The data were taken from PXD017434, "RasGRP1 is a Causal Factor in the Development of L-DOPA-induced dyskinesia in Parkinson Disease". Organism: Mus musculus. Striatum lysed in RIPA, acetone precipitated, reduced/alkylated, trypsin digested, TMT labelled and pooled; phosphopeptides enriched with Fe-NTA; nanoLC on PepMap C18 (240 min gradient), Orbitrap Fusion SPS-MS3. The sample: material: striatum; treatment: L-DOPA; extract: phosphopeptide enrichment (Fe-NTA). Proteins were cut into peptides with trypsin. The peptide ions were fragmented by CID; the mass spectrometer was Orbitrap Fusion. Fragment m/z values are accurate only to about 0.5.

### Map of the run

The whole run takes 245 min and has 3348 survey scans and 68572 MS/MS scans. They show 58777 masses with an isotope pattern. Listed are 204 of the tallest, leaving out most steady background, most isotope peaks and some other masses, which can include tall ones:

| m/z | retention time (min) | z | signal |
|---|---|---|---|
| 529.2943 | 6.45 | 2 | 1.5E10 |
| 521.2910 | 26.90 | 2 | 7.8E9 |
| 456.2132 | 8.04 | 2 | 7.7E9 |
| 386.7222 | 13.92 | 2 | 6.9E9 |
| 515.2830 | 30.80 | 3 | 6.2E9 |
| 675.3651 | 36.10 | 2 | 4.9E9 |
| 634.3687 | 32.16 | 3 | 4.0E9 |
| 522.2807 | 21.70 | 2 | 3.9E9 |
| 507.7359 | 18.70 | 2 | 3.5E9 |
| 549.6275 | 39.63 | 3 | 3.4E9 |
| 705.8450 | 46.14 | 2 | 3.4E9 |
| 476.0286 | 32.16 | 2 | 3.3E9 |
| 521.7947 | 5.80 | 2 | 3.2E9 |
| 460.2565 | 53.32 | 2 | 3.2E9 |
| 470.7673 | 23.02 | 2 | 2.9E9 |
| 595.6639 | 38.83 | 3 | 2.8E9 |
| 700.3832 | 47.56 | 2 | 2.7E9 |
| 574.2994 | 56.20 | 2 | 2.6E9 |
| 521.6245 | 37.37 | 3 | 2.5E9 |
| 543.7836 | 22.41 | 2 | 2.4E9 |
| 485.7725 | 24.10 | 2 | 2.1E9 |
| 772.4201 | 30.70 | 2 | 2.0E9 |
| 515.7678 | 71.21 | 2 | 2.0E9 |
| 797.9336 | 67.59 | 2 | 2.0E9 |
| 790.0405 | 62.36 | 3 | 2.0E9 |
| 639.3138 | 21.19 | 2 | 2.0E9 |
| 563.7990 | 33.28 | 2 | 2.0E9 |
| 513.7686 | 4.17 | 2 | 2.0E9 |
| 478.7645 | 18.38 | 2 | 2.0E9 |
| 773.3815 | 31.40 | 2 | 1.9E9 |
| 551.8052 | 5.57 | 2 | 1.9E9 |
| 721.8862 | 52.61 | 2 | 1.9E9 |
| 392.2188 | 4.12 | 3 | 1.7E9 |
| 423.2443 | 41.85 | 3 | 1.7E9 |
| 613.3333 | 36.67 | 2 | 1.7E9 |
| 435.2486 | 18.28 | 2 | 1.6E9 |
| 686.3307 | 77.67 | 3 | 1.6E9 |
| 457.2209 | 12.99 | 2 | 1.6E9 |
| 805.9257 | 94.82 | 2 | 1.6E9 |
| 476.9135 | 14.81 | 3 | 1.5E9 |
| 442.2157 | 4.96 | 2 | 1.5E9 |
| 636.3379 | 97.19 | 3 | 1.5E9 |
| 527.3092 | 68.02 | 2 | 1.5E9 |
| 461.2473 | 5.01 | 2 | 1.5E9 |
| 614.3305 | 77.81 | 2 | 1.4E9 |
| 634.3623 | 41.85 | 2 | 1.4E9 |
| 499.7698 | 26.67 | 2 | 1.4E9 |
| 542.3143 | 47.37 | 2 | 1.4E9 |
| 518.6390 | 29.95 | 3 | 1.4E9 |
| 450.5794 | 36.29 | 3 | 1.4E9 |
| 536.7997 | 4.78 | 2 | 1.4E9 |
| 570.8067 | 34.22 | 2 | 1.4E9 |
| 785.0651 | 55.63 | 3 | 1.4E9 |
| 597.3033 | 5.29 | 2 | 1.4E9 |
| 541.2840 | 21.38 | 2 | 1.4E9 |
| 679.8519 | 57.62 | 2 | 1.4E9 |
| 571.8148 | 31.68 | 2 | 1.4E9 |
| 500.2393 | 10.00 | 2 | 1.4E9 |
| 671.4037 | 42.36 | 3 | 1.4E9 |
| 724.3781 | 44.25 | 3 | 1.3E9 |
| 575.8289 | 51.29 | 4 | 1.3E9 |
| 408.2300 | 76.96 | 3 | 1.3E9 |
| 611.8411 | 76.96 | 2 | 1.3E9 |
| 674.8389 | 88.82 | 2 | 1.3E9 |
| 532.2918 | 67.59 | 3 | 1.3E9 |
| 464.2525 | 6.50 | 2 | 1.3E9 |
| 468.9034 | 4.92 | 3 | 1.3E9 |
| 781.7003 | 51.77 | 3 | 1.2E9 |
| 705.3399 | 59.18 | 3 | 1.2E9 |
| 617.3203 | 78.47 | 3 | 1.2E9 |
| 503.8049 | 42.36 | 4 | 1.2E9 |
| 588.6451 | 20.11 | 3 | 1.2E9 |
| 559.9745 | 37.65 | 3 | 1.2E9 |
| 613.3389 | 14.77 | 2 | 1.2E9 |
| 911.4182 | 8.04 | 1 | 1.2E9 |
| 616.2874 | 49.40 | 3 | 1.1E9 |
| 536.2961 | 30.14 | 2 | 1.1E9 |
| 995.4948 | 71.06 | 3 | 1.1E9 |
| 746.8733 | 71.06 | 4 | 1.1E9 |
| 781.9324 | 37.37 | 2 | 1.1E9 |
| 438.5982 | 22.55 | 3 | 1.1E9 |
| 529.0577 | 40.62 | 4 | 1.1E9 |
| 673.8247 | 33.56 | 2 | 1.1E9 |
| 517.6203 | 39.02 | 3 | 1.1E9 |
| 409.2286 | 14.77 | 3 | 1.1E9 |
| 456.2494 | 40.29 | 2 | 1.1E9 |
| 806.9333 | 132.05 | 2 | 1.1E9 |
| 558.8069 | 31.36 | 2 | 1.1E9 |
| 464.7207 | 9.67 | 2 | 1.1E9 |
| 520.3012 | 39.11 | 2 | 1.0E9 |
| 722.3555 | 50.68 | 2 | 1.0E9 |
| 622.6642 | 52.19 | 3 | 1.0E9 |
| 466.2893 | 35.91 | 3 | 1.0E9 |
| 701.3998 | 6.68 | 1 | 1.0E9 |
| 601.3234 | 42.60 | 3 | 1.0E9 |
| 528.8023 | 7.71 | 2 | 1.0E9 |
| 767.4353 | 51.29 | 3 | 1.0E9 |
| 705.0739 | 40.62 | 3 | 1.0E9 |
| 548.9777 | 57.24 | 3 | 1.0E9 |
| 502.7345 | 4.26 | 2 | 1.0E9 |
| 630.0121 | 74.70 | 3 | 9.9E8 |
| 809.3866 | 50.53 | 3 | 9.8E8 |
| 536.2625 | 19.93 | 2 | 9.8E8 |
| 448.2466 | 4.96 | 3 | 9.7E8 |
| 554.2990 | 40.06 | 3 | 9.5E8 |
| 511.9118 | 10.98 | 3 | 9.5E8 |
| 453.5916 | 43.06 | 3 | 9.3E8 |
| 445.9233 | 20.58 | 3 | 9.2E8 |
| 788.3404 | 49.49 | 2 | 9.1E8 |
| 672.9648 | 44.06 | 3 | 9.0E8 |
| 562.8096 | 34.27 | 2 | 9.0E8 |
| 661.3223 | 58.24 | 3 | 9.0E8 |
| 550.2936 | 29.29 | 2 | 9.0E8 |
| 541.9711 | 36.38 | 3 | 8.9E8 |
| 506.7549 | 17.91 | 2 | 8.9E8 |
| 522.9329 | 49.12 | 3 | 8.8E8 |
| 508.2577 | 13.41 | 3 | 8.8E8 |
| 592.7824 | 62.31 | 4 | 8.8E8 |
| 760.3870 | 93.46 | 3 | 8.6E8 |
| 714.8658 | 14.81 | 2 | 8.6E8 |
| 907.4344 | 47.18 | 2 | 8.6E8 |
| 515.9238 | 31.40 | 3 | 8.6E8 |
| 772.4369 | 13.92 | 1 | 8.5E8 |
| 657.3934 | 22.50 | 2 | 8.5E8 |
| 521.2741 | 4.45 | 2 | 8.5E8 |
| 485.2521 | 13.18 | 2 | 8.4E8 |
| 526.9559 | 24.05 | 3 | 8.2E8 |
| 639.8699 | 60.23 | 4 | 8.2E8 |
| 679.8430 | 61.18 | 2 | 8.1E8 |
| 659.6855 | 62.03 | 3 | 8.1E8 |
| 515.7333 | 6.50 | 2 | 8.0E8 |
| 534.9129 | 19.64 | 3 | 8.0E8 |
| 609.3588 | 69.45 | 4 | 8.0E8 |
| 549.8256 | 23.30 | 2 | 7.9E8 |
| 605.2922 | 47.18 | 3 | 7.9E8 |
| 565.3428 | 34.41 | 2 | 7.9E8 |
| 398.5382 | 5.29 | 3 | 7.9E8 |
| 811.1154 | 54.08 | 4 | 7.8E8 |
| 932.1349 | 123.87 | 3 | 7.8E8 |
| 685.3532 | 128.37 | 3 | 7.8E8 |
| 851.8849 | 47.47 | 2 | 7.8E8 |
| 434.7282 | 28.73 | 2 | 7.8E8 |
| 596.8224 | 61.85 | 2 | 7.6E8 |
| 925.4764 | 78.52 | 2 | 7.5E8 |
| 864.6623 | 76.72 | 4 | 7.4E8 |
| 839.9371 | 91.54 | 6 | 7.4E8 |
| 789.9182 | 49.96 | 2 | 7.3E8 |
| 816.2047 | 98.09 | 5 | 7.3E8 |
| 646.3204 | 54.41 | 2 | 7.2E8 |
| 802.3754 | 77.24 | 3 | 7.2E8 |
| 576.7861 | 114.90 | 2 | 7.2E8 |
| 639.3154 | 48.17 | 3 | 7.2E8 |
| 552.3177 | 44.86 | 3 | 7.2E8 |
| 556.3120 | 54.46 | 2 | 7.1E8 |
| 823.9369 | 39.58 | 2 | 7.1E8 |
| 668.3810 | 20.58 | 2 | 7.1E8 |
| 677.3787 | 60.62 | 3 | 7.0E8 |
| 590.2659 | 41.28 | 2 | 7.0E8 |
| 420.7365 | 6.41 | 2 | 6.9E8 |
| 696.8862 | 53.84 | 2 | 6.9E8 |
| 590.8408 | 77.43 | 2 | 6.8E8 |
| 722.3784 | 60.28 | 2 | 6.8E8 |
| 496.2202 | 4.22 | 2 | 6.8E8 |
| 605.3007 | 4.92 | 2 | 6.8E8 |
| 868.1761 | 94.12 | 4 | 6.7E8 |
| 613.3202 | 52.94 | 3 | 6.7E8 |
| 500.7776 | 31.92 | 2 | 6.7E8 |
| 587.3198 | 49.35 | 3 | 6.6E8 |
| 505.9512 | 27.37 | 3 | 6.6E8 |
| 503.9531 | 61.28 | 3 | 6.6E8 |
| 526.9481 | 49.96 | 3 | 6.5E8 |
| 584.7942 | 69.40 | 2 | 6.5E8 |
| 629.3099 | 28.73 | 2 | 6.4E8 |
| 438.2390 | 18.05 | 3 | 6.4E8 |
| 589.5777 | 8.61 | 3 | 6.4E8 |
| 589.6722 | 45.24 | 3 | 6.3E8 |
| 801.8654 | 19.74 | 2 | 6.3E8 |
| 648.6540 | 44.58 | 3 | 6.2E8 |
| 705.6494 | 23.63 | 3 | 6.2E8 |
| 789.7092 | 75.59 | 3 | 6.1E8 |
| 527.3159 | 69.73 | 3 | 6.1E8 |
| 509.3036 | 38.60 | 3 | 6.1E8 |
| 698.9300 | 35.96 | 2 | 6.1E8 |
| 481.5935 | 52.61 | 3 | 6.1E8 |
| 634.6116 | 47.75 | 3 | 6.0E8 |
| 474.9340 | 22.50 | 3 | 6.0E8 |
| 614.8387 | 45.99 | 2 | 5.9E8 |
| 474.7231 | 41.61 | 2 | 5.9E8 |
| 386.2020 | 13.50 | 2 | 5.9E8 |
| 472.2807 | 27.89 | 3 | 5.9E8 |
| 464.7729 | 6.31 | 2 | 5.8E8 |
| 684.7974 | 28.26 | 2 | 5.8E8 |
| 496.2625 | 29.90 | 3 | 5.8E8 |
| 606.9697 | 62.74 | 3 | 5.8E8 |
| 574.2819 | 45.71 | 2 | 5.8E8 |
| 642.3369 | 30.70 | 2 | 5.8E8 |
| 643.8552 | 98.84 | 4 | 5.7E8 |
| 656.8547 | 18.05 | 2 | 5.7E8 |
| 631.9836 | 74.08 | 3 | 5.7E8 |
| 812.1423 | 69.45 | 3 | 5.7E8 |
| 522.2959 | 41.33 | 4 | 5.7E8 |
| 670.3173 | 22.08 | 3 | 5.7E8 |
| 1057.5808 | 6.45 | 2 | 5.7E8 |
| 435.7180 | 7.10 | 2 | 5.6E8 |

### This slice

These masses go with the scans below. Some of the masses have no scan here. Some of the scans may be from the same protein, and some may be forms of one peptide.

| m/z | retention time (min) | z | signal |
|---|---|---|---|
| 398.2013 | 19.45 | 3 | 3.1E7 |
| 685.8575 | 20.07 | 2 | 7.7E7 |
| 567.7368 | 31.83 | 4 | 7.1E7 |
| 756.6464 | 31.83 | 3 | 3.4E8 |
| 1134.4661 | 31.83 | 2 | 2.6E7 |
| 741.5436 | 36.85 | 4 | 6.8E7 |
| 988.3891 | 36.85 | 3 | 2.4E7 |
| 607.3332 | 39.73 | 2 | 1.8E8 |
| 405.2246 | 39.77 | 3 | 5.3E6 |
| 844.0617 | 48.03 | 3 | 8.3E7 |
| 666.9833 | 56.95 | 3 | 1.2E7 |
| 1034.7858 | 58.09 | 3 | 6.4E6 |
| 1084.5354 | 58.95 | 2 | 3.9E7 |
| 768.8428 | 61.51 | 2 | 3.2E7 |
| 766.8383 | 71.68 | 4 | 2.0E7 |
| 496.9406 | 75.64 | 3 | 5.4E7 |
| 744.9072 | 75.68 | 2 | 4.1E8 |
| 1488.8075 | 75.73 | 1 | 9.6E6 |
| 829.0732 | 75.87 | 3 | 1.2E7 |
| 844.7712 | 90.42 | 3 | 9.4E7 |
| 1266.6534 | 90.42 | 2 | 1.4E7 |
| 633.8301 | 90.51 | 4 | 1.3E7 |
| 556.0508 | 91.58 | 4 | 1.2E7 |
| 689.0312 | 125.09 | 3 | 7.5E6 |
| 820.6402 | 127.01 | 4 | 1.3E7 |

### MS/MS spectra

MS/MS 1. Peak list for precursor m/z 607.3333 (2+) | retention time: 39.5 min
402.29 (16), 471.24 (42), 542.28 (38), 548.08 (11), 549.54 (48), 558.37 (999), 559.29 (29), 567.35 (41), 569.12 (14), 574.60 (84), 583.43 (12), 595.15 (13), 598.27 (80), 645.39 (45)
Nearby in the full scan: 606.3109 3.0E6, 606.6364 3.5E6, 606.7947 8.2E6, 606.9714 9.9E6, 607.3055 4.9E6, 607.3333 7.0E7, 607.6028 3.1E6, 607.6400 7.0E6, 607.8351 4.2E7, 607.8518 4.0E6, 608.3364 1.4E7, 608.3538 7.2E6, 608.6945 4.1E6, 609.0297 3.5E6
Peptide call: [TMT6plex]-TAS[Phospho]APTK[TMT6plex]
Probability: 85%
Next best: [TMT6plex]-T[Phospho]ASAPTK[TMT6plex] (prob. 10%)
Positional isomers that this scan does not fully resolve.
Interpreted peaks for the leading candidate:
471.24 → b3-H3PO4
542.28 → b4-H3PO4
558.37 → precursor-H3PO4^2+
574.60 → y3
598.27 → precursor-H2O^2+
645.39 → y4

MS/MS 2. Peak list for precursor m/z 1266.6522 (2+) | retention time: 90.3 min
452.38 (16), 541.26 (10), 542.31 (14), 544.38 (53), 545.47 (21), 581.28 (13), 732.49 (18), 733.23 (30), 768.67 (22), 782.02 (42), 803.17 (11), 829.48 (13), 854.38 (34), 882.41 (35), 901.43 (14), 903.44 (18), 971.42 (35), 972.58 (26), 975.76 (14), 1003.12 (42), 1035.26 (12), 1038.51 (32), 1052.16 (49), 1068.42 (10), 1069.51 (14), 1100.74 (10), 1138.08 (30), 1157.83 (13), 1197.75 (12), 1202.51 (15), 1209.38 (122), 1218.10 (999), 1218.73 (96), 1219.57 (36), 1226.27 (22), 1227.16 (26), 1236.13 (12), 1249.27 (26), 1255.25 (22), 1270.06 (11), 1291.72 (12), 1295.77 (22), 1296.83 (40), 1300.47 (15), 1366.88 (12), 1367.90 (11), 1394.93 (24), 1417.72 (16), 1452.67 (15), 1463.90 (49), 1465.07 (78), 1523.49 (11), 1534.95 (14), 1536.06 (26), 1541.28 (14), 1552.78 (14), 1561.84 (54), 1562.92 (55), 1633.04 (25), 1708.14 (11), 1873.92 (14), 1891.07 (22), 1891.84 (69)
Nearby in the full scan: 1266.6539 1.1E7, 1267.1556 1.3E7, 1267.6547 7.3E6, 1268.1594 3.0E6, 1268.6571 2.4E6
Peptide call: [Acetyl]-SETAPAETAAPAPVEK[TMT6plex]S[Phospho]PAK[TMT6plex]
Probability: 99%
Interpreted peaks:
544.38 → y3
545.47 → y3 isotope
854.38 → y13-H3PO4^2+
882.41 → b9-H2O
971.42 → b10
972.58 → b10 isotope
1038.51 → y17-H3PO4^2+
1197.75 → y6
1218.10 → precursor-H3PO4^2+
1218.73 → b13-H2O
1219.57 → b13-H2O isotope
1295.77 → y8-H3PO4
1296.83 → y7
1366.88 → y9-H3PO4
1367.90 → y9-H3PO4 isotope
1463.90 → y10-H3PO4
1465.07 → y9
1534.95 → y11-H3PO4
1561.84 → y10
1562.92 → y10 isotope
1633.04 → y11
1891.07 → b17-H3PO4

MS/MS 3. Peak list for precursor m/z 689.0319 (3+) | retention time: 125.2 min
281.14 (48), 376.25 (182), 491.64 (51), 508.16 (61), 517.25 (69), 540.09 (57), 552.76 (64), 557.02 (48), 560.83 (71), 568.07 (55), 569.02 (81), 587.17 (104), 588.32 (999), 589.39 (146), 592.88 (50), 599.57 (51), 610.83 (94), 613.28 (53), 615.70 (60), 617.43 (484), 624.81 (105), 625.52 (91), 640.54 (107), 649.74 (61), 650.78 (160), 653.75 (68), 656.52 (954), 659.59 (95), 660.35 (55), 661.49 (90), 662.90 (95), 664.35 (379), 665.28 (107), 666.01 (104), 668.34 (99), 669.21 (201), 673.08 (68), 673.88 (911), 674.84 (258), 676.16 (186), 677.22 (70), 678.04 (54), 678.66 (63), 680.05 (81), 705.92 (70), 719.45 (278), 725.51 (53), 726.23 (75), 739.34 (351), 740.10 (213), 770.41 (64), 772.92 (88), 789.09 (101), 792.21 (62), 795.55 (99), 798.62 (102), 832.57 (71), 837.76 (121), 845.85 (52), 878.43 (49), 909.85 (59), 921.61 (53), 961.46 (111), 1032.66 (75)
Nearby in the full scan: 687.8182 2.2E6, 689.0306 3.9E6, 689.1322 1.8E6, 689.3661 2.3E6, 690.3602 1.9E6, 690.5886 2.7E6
Peptide call: [TMT6plex]-SSVLVT[Phospho]HAELMPDK[TMT6plex]
Probability: 40%
Next best: [TMT6plex]-SS[Phospho]VLVTHAELMPDK[TMT6plex] (prob. 35%); [TMT6plex]-S[Phospho]SVLVTHAELMPDK[TMT6plex] (prob. 25%)
Positional isomers that this scan does not fully resolve.
Interpreted peaks for the leading candidate:
376.25 → y1
552.76 → b8^2+
588.32 → y3
589.39 → y3 isotope
617.43 → b9^2+
624.81 → b10-H3PO4^2+
656.52 → precursor-H3PO4^3+
673.88 → b10^2+
676.16 → y9^2+ or y10-H3PO4^2+
719.45 → y4
725.51 → y10^2+
739.34 → b11^2+
772.92 → y11-H2O^2+
798.62 → b6-H3PO4
832.57 → y5
878.43 → b6-H2O
961.46 → y6
1032.66 → y7

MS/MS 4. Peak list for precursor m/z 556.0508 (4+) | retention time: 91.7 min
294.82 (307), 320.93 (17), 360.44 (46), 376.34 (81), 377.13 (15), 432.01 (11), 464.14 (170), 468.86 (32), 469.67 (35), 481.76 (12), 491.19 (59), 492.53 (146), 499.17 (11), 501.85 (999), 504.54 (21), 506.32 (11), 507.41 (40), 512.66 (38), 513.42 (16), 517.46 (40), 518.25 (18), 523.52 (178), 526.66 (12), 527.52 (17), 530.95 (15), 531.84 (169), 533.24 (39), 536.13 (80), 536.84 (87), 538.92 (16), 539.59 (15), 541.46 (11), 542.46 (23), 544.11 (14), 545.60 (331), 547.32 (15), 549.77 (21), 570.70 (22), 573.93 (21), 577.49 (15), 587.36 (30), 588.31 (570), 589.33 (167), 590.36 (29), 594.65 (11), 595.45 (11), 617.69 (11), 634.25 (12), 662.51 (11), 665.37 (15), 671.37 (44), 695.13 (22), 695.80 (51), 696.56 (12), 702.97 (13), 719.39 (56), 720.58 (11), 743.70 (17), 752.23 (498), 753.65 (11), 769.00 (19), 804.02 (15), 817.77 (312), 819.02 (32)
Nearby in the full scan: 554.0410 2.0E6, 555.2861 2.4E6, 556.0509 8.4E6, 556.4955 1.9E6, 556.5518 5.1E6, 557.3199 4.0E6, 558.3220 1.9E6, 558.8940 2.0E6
Peptide call: [TMT6plex]-RSSVLVT[Phospho]HAELMPDK[TMT6plex]
Probability: 80%
Next best: [TMT6plex]-RSS[Phospho]VLVTHAELMPDK[TMT6plex] (prob. 10%); [TMT6plex]-RS[Phospho]SVLVTHAELMPDK[TMT6plex] (prob. 10%)
Positional isomers that this scan does not fully resolve.
Interpreted peaks for the leading candidate:
294.82 → y3^2+
376.34 → y1
464.14 → b10^3+
491.19 → y2
501.85 → b11^3+
531.84 → precursor-H3PO4^4+
545.60 → b12^3+
588.31 → y3
589.33 → y3 isotope
719.39 → y4
720.58 → y4 isotope
752.23 → b11^2+
817.77 → b12^2+

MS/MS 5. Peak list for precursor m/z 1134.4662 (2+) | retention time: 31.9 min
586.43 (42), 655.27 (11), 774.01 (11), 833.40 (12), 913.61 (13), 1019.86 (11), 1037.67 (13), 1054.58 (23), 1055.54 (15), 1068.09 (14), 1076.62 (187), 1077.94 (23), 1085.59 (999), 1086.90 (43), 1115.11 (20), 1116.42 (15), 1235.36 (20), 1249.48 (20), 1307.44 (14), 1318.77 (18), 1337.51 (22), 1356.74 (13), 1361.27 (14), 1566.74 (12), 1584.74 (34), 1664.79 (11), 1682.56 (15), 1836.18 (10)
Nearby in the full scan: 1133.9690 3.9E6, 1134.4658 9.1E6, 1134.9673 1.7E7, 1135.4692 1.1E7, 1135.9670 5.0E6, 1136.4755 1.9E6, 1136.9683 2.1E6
Peptide call: [TMT6plex]-QLDHES[Phospho]DDADREDEER
Probability: 90%
Interpreted peaks:
586.43 → b3
833.40 → y6
1085.59 → precursor-H3PO4^2+
1337.51 → b10-H3PO4
1584.74 → y13-H3PO4

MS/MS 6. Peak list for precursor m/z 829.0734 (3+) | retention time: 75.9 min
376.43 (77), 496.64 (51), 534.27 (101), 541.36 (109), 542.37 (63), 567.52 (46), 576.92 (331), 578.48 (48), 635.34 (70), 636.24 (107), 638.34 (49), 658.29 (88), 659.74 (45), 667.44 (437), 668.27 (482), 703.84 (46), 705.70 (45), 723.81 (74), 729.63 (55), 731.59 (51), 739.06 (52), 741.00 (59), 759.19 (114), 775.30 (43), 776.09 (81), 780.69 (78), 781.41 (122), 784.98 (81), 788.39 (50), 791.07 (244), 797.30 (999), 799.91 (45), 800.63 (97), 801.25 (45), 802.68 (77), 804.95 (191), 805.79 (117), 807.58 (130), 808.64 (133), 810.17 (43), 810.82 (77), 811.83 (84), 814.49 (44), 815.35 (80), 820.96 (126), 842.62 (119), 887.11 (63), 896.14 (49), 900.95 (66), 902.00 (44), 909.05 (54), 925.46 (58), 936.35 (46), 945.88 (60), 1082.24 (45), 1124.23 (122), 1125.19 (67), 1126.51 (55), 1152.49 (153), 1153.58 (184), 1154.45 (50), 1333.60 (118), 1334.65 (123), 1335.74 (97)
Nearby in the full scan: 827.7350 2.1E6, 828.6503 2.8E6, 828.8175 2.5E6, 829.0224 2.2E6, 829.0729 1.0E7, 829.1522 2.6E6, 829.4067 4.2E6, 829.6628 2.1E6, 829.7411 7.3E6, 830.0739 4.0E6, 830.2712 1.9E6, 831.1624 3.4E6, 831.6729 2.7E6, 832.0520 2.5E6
Peptide call: [TMT6plex]-RQSES[Phospho]IAAPPVASEDM[Oxidation]DK[TMT6plex]
Probability: 45%
Next best: [TMT6plex]-RQS[Phospho]ESIAAPPVASEDM[Oxidation]DK[TMT6plex] (prob. 30%); [TMT6plex]-RQSESIAAPPVAS[Phospho]EDM[Oxidation]DK[TMT6plex] (prob. 10%)
Positional isomers that this scan does not fully resolve.
Interpreted peaks for the leading candidate:
376.43 → y1
541.36 → b7^2+
638.34 → y3
658.29 → y10-H2O^2+
667.44 → y10^2+
759.19 → b12^2+
802.68 → b13^2+
1152.49 → b8
1333.60 → y10
1334.65 → y10 isotope

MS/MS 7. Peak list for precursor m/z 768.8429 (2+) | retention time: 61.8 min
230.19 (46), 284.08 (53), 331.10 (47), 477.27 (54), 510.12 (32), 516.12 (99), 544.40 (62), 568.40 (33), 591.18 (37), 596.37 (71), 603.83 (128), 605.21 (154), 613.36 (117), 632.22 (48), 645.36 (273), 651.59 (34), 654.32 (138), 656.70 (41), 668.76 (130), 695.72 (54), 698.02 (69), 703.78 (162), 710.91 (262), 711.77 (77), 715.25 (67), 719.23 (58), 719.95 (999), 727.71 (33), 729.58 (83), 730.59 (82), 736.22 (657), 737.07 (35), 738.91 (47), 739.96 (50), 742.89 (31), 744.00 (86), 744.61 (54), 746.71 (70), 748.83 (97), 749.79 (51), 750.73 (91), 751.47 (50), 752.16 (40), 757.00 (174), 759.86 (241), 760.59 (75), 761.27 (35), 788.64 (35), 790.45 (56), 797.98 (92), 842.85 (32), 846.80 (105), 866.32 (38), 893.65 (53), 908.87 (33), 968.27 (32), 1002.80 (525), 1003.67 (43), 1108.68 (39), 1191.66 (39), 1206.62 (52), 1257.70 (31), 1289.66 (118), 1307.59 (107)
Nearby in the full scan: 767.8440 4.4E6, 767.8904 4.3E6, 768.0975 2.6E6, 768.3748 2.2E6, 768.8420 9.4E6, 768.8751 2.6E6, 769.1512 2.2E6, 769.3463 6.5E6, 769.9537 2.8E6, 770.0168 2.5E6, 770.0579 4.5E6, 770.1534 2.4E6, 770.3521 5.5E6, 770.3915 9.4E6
Peptide call: [TMT6plex]-T[Phospho]ESIEEHATPN
Probability: 75%
Next best: [TMT6plex]-TES[Phospho]IEEHATPN (prob. 15%)
Positional isomers that this scan does not fully resolve.
Interpreted peaks for the leading candidate:
230.19 → y2
331.10 → y3
603.83 → b8^2+
605.21 → b9-H3PO4^2+
654.32 → b9^2+ or b10-H3PO4^2+
719.95 → precursor-H3PO4^2+
759.86 → precursor-H2O^2+
1206.62 → b8
1289.66 → b9-H2O
1307.59 → b9

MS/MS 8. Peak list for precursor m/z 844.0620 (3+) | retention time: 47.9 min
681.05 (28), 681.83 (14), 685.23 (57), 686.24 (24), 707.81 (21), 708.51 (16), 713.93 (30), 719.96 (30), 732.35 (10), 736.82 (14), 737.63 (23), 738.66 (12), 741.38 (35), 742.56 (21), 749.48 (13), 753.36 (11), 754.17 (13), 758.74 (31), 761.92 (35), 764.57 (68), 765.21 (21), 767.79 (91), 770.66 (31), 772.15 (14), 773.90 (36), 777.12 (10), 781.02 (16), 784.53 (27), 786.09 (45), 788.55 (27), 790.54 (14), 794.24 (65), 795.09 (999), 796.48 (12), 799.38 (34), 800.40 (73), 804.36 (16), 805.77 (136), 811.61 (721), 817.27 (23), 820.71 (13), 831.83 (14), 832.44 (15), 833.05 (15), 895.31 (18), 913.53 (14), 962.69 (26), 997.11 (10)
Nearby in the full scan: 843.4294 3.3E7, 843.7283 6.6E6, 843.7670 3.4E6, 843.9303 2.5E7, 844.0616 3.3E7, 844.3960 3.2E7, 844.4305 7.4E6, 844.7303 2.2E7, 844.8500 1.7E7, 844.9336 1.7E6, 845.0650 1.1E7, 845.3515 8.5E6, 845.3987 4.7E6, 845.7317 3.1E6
Peptide call: [TMT6plex]-HSATDK[TMT6plex]RDS[Phospho]EEESESTAL
Probability: 35%
Interpreted peaks:
719.96 → b9-H3PO4^2+
741.38 → b5
742.56 → b5 isotope
767.79 → b17-H3PO4^3+
784.53 → b10-H3PO4^2+
811.61 → precursor-H3PO4^3+

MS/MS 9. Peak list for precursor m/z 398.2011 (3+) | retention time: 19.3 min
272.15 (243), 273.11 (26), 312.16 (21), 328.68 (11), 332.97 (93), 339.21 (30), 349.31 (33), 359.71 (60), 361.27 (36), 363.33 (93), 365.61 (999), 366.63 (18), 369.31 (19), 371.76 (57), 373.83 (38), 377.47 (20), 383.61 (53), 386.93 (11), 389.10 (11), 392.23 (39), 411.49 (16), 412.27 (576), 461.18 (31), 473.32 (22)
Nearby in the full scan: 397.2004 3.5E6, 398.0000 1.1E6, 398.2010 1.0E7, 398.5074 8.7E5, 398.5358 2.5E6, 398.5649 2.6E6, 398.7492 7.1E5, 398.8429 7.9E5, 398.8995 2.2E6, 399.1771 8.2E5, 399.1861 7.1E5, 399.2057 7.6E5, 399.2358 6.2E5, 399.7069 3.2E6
Peptide call: not identified

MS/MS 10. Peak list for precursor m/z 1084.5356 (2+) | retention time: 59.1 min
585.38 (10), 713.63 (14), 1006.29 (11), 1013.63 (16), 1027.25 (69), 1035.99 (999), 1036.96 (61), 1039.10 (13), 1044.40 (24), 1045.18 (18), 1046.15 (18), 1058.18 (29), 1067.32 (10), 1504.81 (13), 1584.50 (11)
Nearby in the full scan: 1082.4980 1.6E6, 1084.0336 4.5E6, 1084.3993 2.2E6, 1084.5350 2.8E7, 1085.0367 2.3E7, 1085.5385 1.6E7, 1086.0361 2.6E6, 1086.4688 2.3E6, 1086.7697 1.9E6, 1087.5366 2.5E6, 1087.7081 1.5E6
Peptide call: [TMT6plex]-K[TMT6plex]GS[Phospho]SDELQAEPEPSR
Probability: 65%
Next best: [TMT6plex]-K[TMT6plex]GSS[Phospho]DELQAEPEPSR (prob. 20%)
Positional isomers that this scan does not fully resolve.
Interpreted peaks for the leading candidate:
585.38 → y5
713.63 → b3-H3PO4
1035.99 → precursor-H3PO4^2+
1044.40 → b6-H3PO4

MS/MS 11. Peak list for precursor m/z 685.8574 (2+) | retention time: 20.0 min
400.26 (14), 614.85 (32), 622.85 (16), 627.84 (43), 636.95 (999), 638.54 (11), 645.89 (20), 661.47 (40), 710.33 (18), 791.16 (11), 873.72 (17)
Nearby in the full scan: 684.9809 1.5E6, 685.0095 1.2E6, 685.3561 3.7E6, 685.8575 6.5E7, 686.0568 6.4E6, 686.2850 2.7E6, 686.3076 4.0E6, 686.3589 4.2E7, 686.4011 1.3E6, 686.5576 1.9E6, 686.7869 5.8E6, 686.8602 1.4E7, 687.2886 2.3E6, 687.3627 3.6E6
Peptide call: [TMT6plex]-TS[Phospho]PDREK[TMT6plex]
Probability: 75%
Next best: [TMT6plex]-T[Phospho]SPDREK[TMT6plex] (prob. 15%)
Positional isomers that this scan does not fully resolve.
Interpreted peaks for the leading candidate:
400.26 → b2-H3PO4
636.95 → precursor-H3PO4^2+
661.47 → y3
710.33 → b4

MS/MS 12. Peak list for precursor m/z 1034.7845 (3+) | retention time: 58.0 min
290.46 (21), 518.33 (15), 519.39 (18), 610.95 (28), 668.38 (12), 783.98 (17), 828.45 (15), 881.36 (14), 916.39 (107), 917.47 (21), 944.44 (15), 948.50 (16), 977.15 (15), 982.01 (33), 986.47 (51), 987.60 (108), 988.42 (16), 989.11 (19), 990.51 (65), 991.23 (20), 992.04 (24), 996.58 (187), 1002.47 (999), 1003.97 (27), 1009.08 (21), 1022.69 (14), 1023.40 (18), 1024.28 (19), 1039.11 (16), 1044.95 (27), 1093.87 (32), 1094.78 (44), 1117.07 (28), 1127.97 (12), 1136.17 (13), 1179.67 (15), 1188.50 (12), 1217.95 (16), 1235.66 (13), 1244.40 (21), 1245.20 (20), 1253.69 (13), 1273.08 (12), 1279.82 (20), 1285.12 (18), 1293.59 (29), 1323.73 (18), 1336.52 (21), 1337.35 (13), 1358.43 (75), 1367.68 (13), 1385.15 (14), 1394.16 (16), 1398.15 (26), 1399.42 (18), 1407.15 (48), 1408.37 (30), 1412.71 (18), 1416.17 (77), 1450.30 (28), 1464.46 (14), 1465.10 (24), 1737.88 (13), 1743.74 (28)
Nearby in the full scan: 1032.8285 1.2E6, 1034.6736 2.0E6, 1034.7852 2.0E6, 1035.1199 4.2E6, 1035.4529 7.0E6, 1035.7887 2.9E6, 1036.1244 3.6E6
Peptide call: [TMT6plex]-EGEAAGGDHETES[Phospho]TSDK[TMT6plex]ETDIDDR
Probability: 40%
Next best: [TMT6plex]-EGEAAGGDHETESTS[Phospho]DK[TMT6plex]ETDIDDR (prob. 30%); [TMT6plex]-EGEAAGGDHETEST[Phospho]SDK[TMT6plex]ETDIDDR (prob. 15%); [TMT6plex]-EGEAAGGDHET[Phospho]ESTSDK[TMT6plex]ETDIDDR (prob. 10%)
Positional isomers that this scan does not fully resolve.
Interpreted peaks for the leading candidate:
610.95 → y8^2+
916.39 → b8
917.47 → b8 isotope
1002.47 → precursor-H3PO4^3+
1044.95 → y16-H3PO4^2+
1093.87 → y16^2+
1358.43 → b22-H3PO4^2+
1398.15 → b22-H2O^2+
1407.15 → b22^2+
1465.10 → b23^2+

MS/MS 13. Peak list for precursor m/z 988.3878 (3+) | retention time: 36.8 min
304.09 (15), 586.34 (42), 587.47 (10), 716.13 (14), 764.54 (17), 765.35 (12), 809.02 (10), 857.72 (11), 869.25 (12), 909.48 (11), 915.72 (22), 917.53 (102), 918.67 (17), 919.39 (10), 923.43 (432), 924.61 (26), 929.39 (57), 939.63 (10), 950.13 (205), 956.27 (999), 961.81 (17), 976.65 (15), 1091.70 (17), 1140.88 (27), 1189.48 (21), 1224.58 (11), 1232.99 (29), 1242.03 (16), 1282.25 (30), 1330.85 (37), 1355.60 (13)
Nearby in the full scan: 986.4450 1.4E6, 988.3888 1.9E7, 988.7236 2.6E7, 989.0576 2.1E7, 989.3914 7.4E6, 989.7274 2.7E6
Peptide call: [TMT6plex]-QLDHES[Phospho]DDADREDEERS[Phospho]QDER
Probability: 90%
Interpreted peaks:
586.34 → b3
587.47 → b3 isotope
915.72 → y14^2+
1140.88 → y18-H3PO4^2+
1189.48 → y18^2+
1330.85 → b19^2+

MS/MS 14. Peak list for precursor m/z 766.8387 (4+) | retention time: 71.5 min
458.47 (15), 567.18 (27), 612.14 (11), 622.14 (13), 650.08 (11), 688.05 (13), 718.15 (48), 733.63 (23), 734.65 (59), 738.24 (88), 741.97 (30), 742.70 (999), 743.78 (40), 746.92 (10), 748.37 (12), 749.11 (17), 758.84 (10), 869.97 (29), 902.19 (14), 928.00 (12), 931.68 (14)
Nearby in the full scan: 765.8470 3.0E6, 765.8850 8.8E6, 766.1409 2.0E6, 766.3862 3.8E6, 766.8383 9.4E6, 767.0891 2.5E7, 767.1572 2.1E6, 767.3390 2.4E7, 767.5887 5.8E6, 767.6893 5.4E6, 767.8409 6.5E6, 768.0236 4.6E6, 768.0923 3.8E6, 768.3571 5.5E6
Peptide call: [TMT6plex]-LDHELSLDRESEAGTGS[Phospho]SEHEDGER
Probability: 15%
Next best: [TMT6plex]-LDHELSLDRESEAGTGSS[Phospho]EHEDGER (prob. 15%); [TMT6plex]-LDHELSLDRES[Phospho]EAGTGSSEHEDGER (prob. 10%); [TMT6plex]-LDHELS[Phospho]LDRESEAGTGSSEHEDGER (prob. 10%)
Positional isomers that this scan does not fully resolve.
Interpreted peaks for the leading candidate:
742.70 → precursor-H3PO4^4+

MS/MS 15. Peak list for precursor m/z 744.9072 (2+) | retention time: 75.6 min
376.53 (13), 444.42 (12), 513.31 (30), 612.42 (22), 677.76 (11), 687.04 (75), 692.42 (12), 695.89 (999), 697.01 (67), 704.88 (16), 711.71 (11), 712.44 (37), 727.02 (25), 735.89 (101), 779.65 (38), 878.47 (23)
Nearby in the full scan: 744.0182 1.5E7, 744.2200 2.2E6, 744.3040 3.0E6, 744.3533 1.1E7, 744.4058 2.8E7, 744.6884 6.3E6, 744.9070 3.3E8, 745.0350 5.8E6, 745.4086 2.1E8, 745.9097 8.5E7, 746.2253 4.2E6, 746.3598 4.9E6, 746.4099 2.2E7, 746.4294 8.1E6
Peptide call: [TMT6plex]-TIS[Phospho]VSGSTAK[TMT6plex]
Probability: 90%
Next best: [TMT6plex]-T[Phospho]ISVSGSTAK[TMT6plex] (prob. 10%)
Positional isomers that this scan does not fully resolve.
Interpreted peaks for the leading candidate:
444.42 → b2
513.31 → b3-H3PO4
612.42 → b4-H3PO4
695.89 → precursor-H3PO4^2+
735.89 → precursor-H2O^2+
878.47 → y7

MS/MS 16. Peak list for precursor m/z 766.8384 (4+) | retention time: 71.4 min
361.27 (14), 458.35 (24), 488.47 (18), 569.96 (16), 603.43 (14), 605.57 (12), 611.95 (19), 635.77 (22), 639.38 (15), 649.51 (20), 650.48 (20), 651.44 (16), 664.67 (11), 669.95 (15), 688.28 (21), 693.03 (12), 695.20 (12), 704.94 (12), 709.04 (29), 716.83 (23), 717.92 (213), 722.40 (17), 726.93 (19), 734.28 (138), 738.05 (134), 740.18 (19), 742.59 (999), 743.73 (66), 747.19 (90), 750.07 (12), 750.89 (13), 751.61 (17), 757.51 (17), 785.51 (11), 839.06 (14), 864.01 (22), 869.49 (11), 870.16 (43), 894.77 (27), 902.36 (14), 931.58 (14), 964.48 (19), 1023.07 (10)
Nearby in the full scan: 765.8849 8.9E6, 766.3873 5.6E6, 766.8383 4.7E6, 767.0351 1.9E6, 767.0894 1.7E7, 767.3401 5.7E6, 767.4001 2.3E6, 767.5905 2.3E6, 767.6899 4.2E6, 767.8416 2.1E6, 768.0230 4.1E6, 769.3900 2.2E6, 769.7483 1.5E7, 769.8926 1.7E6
Peptide call: [TMT6plex]-LDHELS[Phospho]LDRESEAGTGSSEHEDGER
Probability: 25%
Next best: [TMT6plex]-LDHELSLDRES[Phospho]EAGTGSSEHEDGER (prob. 20%); [TMT6plex]-LDHELSLDRESEAGTGSS[Phospho]EHEDGER (prob. 15%); [TMT6plex]-LDHELSLDRESEAGTGS[Phospho]SEHEDGER (prob. 15%)
Positional isomers that this scan does not fully resolve.
Interpreted peaks for the leading candidate:
458.35 → b2
742.59 → precursor-H3PO4^4+

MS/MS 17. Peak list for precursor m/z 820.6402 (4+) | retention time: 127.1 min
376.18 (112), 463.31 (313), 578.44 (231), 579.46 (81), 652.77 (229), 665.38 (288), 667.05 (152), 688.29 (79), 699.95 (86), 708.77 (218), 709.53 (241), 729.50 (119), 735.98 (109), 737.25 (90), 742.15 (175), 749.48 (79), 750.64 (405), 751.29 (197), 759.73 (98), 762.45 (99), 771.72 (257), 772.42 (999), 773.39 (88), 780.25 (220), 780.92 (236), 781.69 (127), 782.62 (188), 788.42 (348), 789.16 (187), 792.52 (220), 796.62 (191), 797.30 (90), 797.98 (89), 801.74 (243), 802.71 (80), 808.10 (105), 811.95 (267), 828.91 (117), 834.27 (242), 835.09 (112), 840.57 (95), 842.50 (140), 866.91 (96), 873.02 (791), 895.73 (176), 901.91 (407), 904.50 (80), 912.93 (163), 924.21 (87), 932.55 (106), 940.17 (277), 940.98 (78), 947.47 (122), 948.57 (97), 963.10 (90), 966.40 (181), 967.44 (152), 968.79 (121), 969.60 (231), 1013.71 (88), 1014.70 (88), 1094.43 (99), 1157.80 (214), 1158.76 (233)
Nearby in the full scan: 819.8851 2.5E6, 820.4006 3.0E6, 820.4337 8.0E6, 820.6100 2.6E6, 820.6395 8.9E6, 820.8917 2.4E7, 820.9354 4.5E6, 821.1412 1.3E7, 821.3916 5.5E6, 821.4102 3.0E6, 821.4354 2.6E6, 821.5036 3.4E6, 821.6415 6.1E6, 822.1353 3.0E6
Peptide call: [TMT6plex]-LLTSSHHNALLTPES[Phospho]DC[Carbamidomethyl]QWDSDSK[TMT6plex]
Probability: 40%
Next best: [TMT6plex]-LLTSSHHNALLT[Phospho]PESDC[Carbamidomethyl]QWDSDSK[TMT6plex] (prob. 40%); [TMT6plex]-LLTS[Phospho]SHHNALLTPESDC[Carbamidomethyl]QWDSDSK[TMT6plex] (prob. 5%); [TMT6plex]-LLTSS[Phospho]HHNALLTPESDC[Carbamidomethyl]QWDSDSK[TMT6plex] (prob. 5%)
Positional isomers that this scan does not fully resolve.
Interpreted peaks for the leading candidate:
376.18 → y1
463.31 → y2
578.44 → y3
579.46 → y3 isotope
665.38 → y4
750.64 → b12-H2O^2+
759.73 → b12^2+
772.42 → b18^3+ or y18-H3PO4^3+
780.25 → y5
808.10 → b13^2+
932.55 → y13^2+
966.40 → y6
1013.71 → b16^2+
1094.43 → y7
1157.80 → b18^2+ or y18-H3PO4^2+

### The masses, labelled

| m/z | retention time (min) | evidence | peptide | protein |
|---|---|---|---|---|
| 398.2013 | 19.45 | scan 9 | unknown | - |
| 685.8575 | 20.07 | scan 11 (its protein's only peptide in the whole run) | [TMT6plex]-TS[Phospho]PDREK[TMT6plex] (site uncertain) | Rsrc2 (rests on one peptide) |
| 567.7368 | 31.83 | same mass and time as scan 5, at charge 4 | [TMT6plex]-QLDHES[Phospho]DDADREDEER | Dmxl2 |
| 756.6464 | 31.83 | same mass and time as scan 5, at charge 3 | [TMT6plex]-QLDHES[Phospho]DDADREDEER | Dmxl2 |
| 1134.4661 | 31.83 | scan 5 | [TMT6plex]-QLDHES[Phospho]DDADREDEER | Dmxl2 |
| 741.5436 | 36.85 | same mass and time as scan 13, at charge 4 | [TMT6plex]-QLDHES[Phospho]DDADREDEERS[Phospho]QDER | Dmxl2 |
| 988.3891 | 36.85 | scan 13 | [TMT6plex]-QLDHES[Phospho]DDADREDEERS[Phospho]QDER | Dmxl2 |
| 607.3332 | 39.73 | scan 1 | [TMT6plex]-TAS[Phospho]APTK[TMT6plex] (site uncertain) | Plch2 |
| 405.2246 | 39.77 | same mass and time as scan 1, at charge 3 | [TMT6plex]-TAS[Phospho]APTK[TMT6plex] (site uncertain) | Plch2 |
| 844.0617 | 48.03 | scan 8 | [TMT6plex]-HSATDK[TMT6plex]RDS[Phospho]EEESESTAL (only a guess) | Arhgap44, if the peptide is right |
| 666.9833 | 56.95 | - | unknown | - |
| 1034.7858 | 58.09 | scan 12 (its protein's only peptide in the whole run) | [TMT6plex]-EGEAAGGDHETES[Phospho]TSDK[TMT6plex]ETDIDDR (site uncertain) | Cds1 (rests on one peptide) |
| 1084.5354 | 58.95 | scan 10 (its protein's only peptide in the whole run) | [TMT6plex]-K[TMT6plex]GS[Phospho]SDELQAEPEPSR (site uncertain) | Dlg1 (rests on one peptide) |
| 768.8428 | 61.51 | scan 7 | [TMT6plex]-T[Phospho]ESIEEHATPN (site uncertain) | Dmxl2 |
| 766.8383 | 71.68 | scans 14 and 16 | [TMT6plex]-LDHELS[Phospho]LDRESEAGTGSSEHEDGER (only a guess) | Dmxl2, if the peptide is right |
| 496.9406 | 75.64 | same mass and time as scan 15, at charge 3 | [TMT6plex]-TIS[Phospho]VSGSTAK[TMT6plex] (site uncertain) | Dmxl2 |
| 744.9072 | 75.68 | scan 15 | [TMT6plex]-TIS[Phospho]VSGSTAK[TMT6plex] (site uncertain) | Dmxl2 |
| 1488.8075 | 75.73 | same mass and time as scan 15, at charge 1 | [TMT6plex]-TIS[Phospho]VSGSTAK[TMT6plex] (site uncertain) | Dmxl2 |
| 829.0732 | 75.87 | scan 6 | [TMT6plex]-RQSES[Phospho]IAAPPVASEDM[Oxidation]DK[TMT6plex] (site uncertain) | Dmxl2 |
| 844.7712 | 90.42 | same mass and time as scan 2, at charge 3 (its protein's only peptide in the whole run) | [Acetyl]-SETAPAETAAPAPVEK[TMT6plex]S[Phospho]PAK[TMT6plex] | H1-5 (rests on one peptide) |
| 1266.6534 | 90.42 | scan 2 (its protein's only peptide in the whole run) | [Acetyl]-SETAPAETAAPAPVEK[TMT6plex]S[Phospho]PAK[TMT6plex] | H1-5 (rests on one peptide) |
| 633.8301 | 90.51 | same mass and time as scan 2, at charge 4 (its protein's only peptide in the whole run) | [Acetyl]-SETAPAETAAPAPVEK[TMT6plex]S[Phospho]PAK[TMT6plex] | H1-5 (rests on one peptide) |
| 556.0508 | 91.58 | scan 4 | [TMT6plex]-RSSVLVT[Phospho]HAELMPDK[TMT6plex] (site uncertain) | Dmxl2 |
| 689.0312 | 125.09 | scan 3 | [TMT6plex]-SSVLVT[Phospho]HAELMPDK[TMT6plex] (site uncertain) | Dmxl2 |
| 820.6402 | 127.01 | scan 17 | [TMT6plex]-LLTSSHHNALLTPES[Phospho]DC[Carbamidomethyl]QWDSDSK[TMT6plex] (site uncertain) | Dmxl2 |

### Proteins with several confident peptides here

- Scans 3, 4, 5, 6, 7, 13, 15 and 17: 8 peptides of DmX-like protein 2 (Dmxl2, Q8BPN8). These scans cover residues 324-338, 418-438, 664-687, 1397-1406, 2298-2308 and 2392-2409 of its 3032 residues. Scans 14 and 16 may belong here too.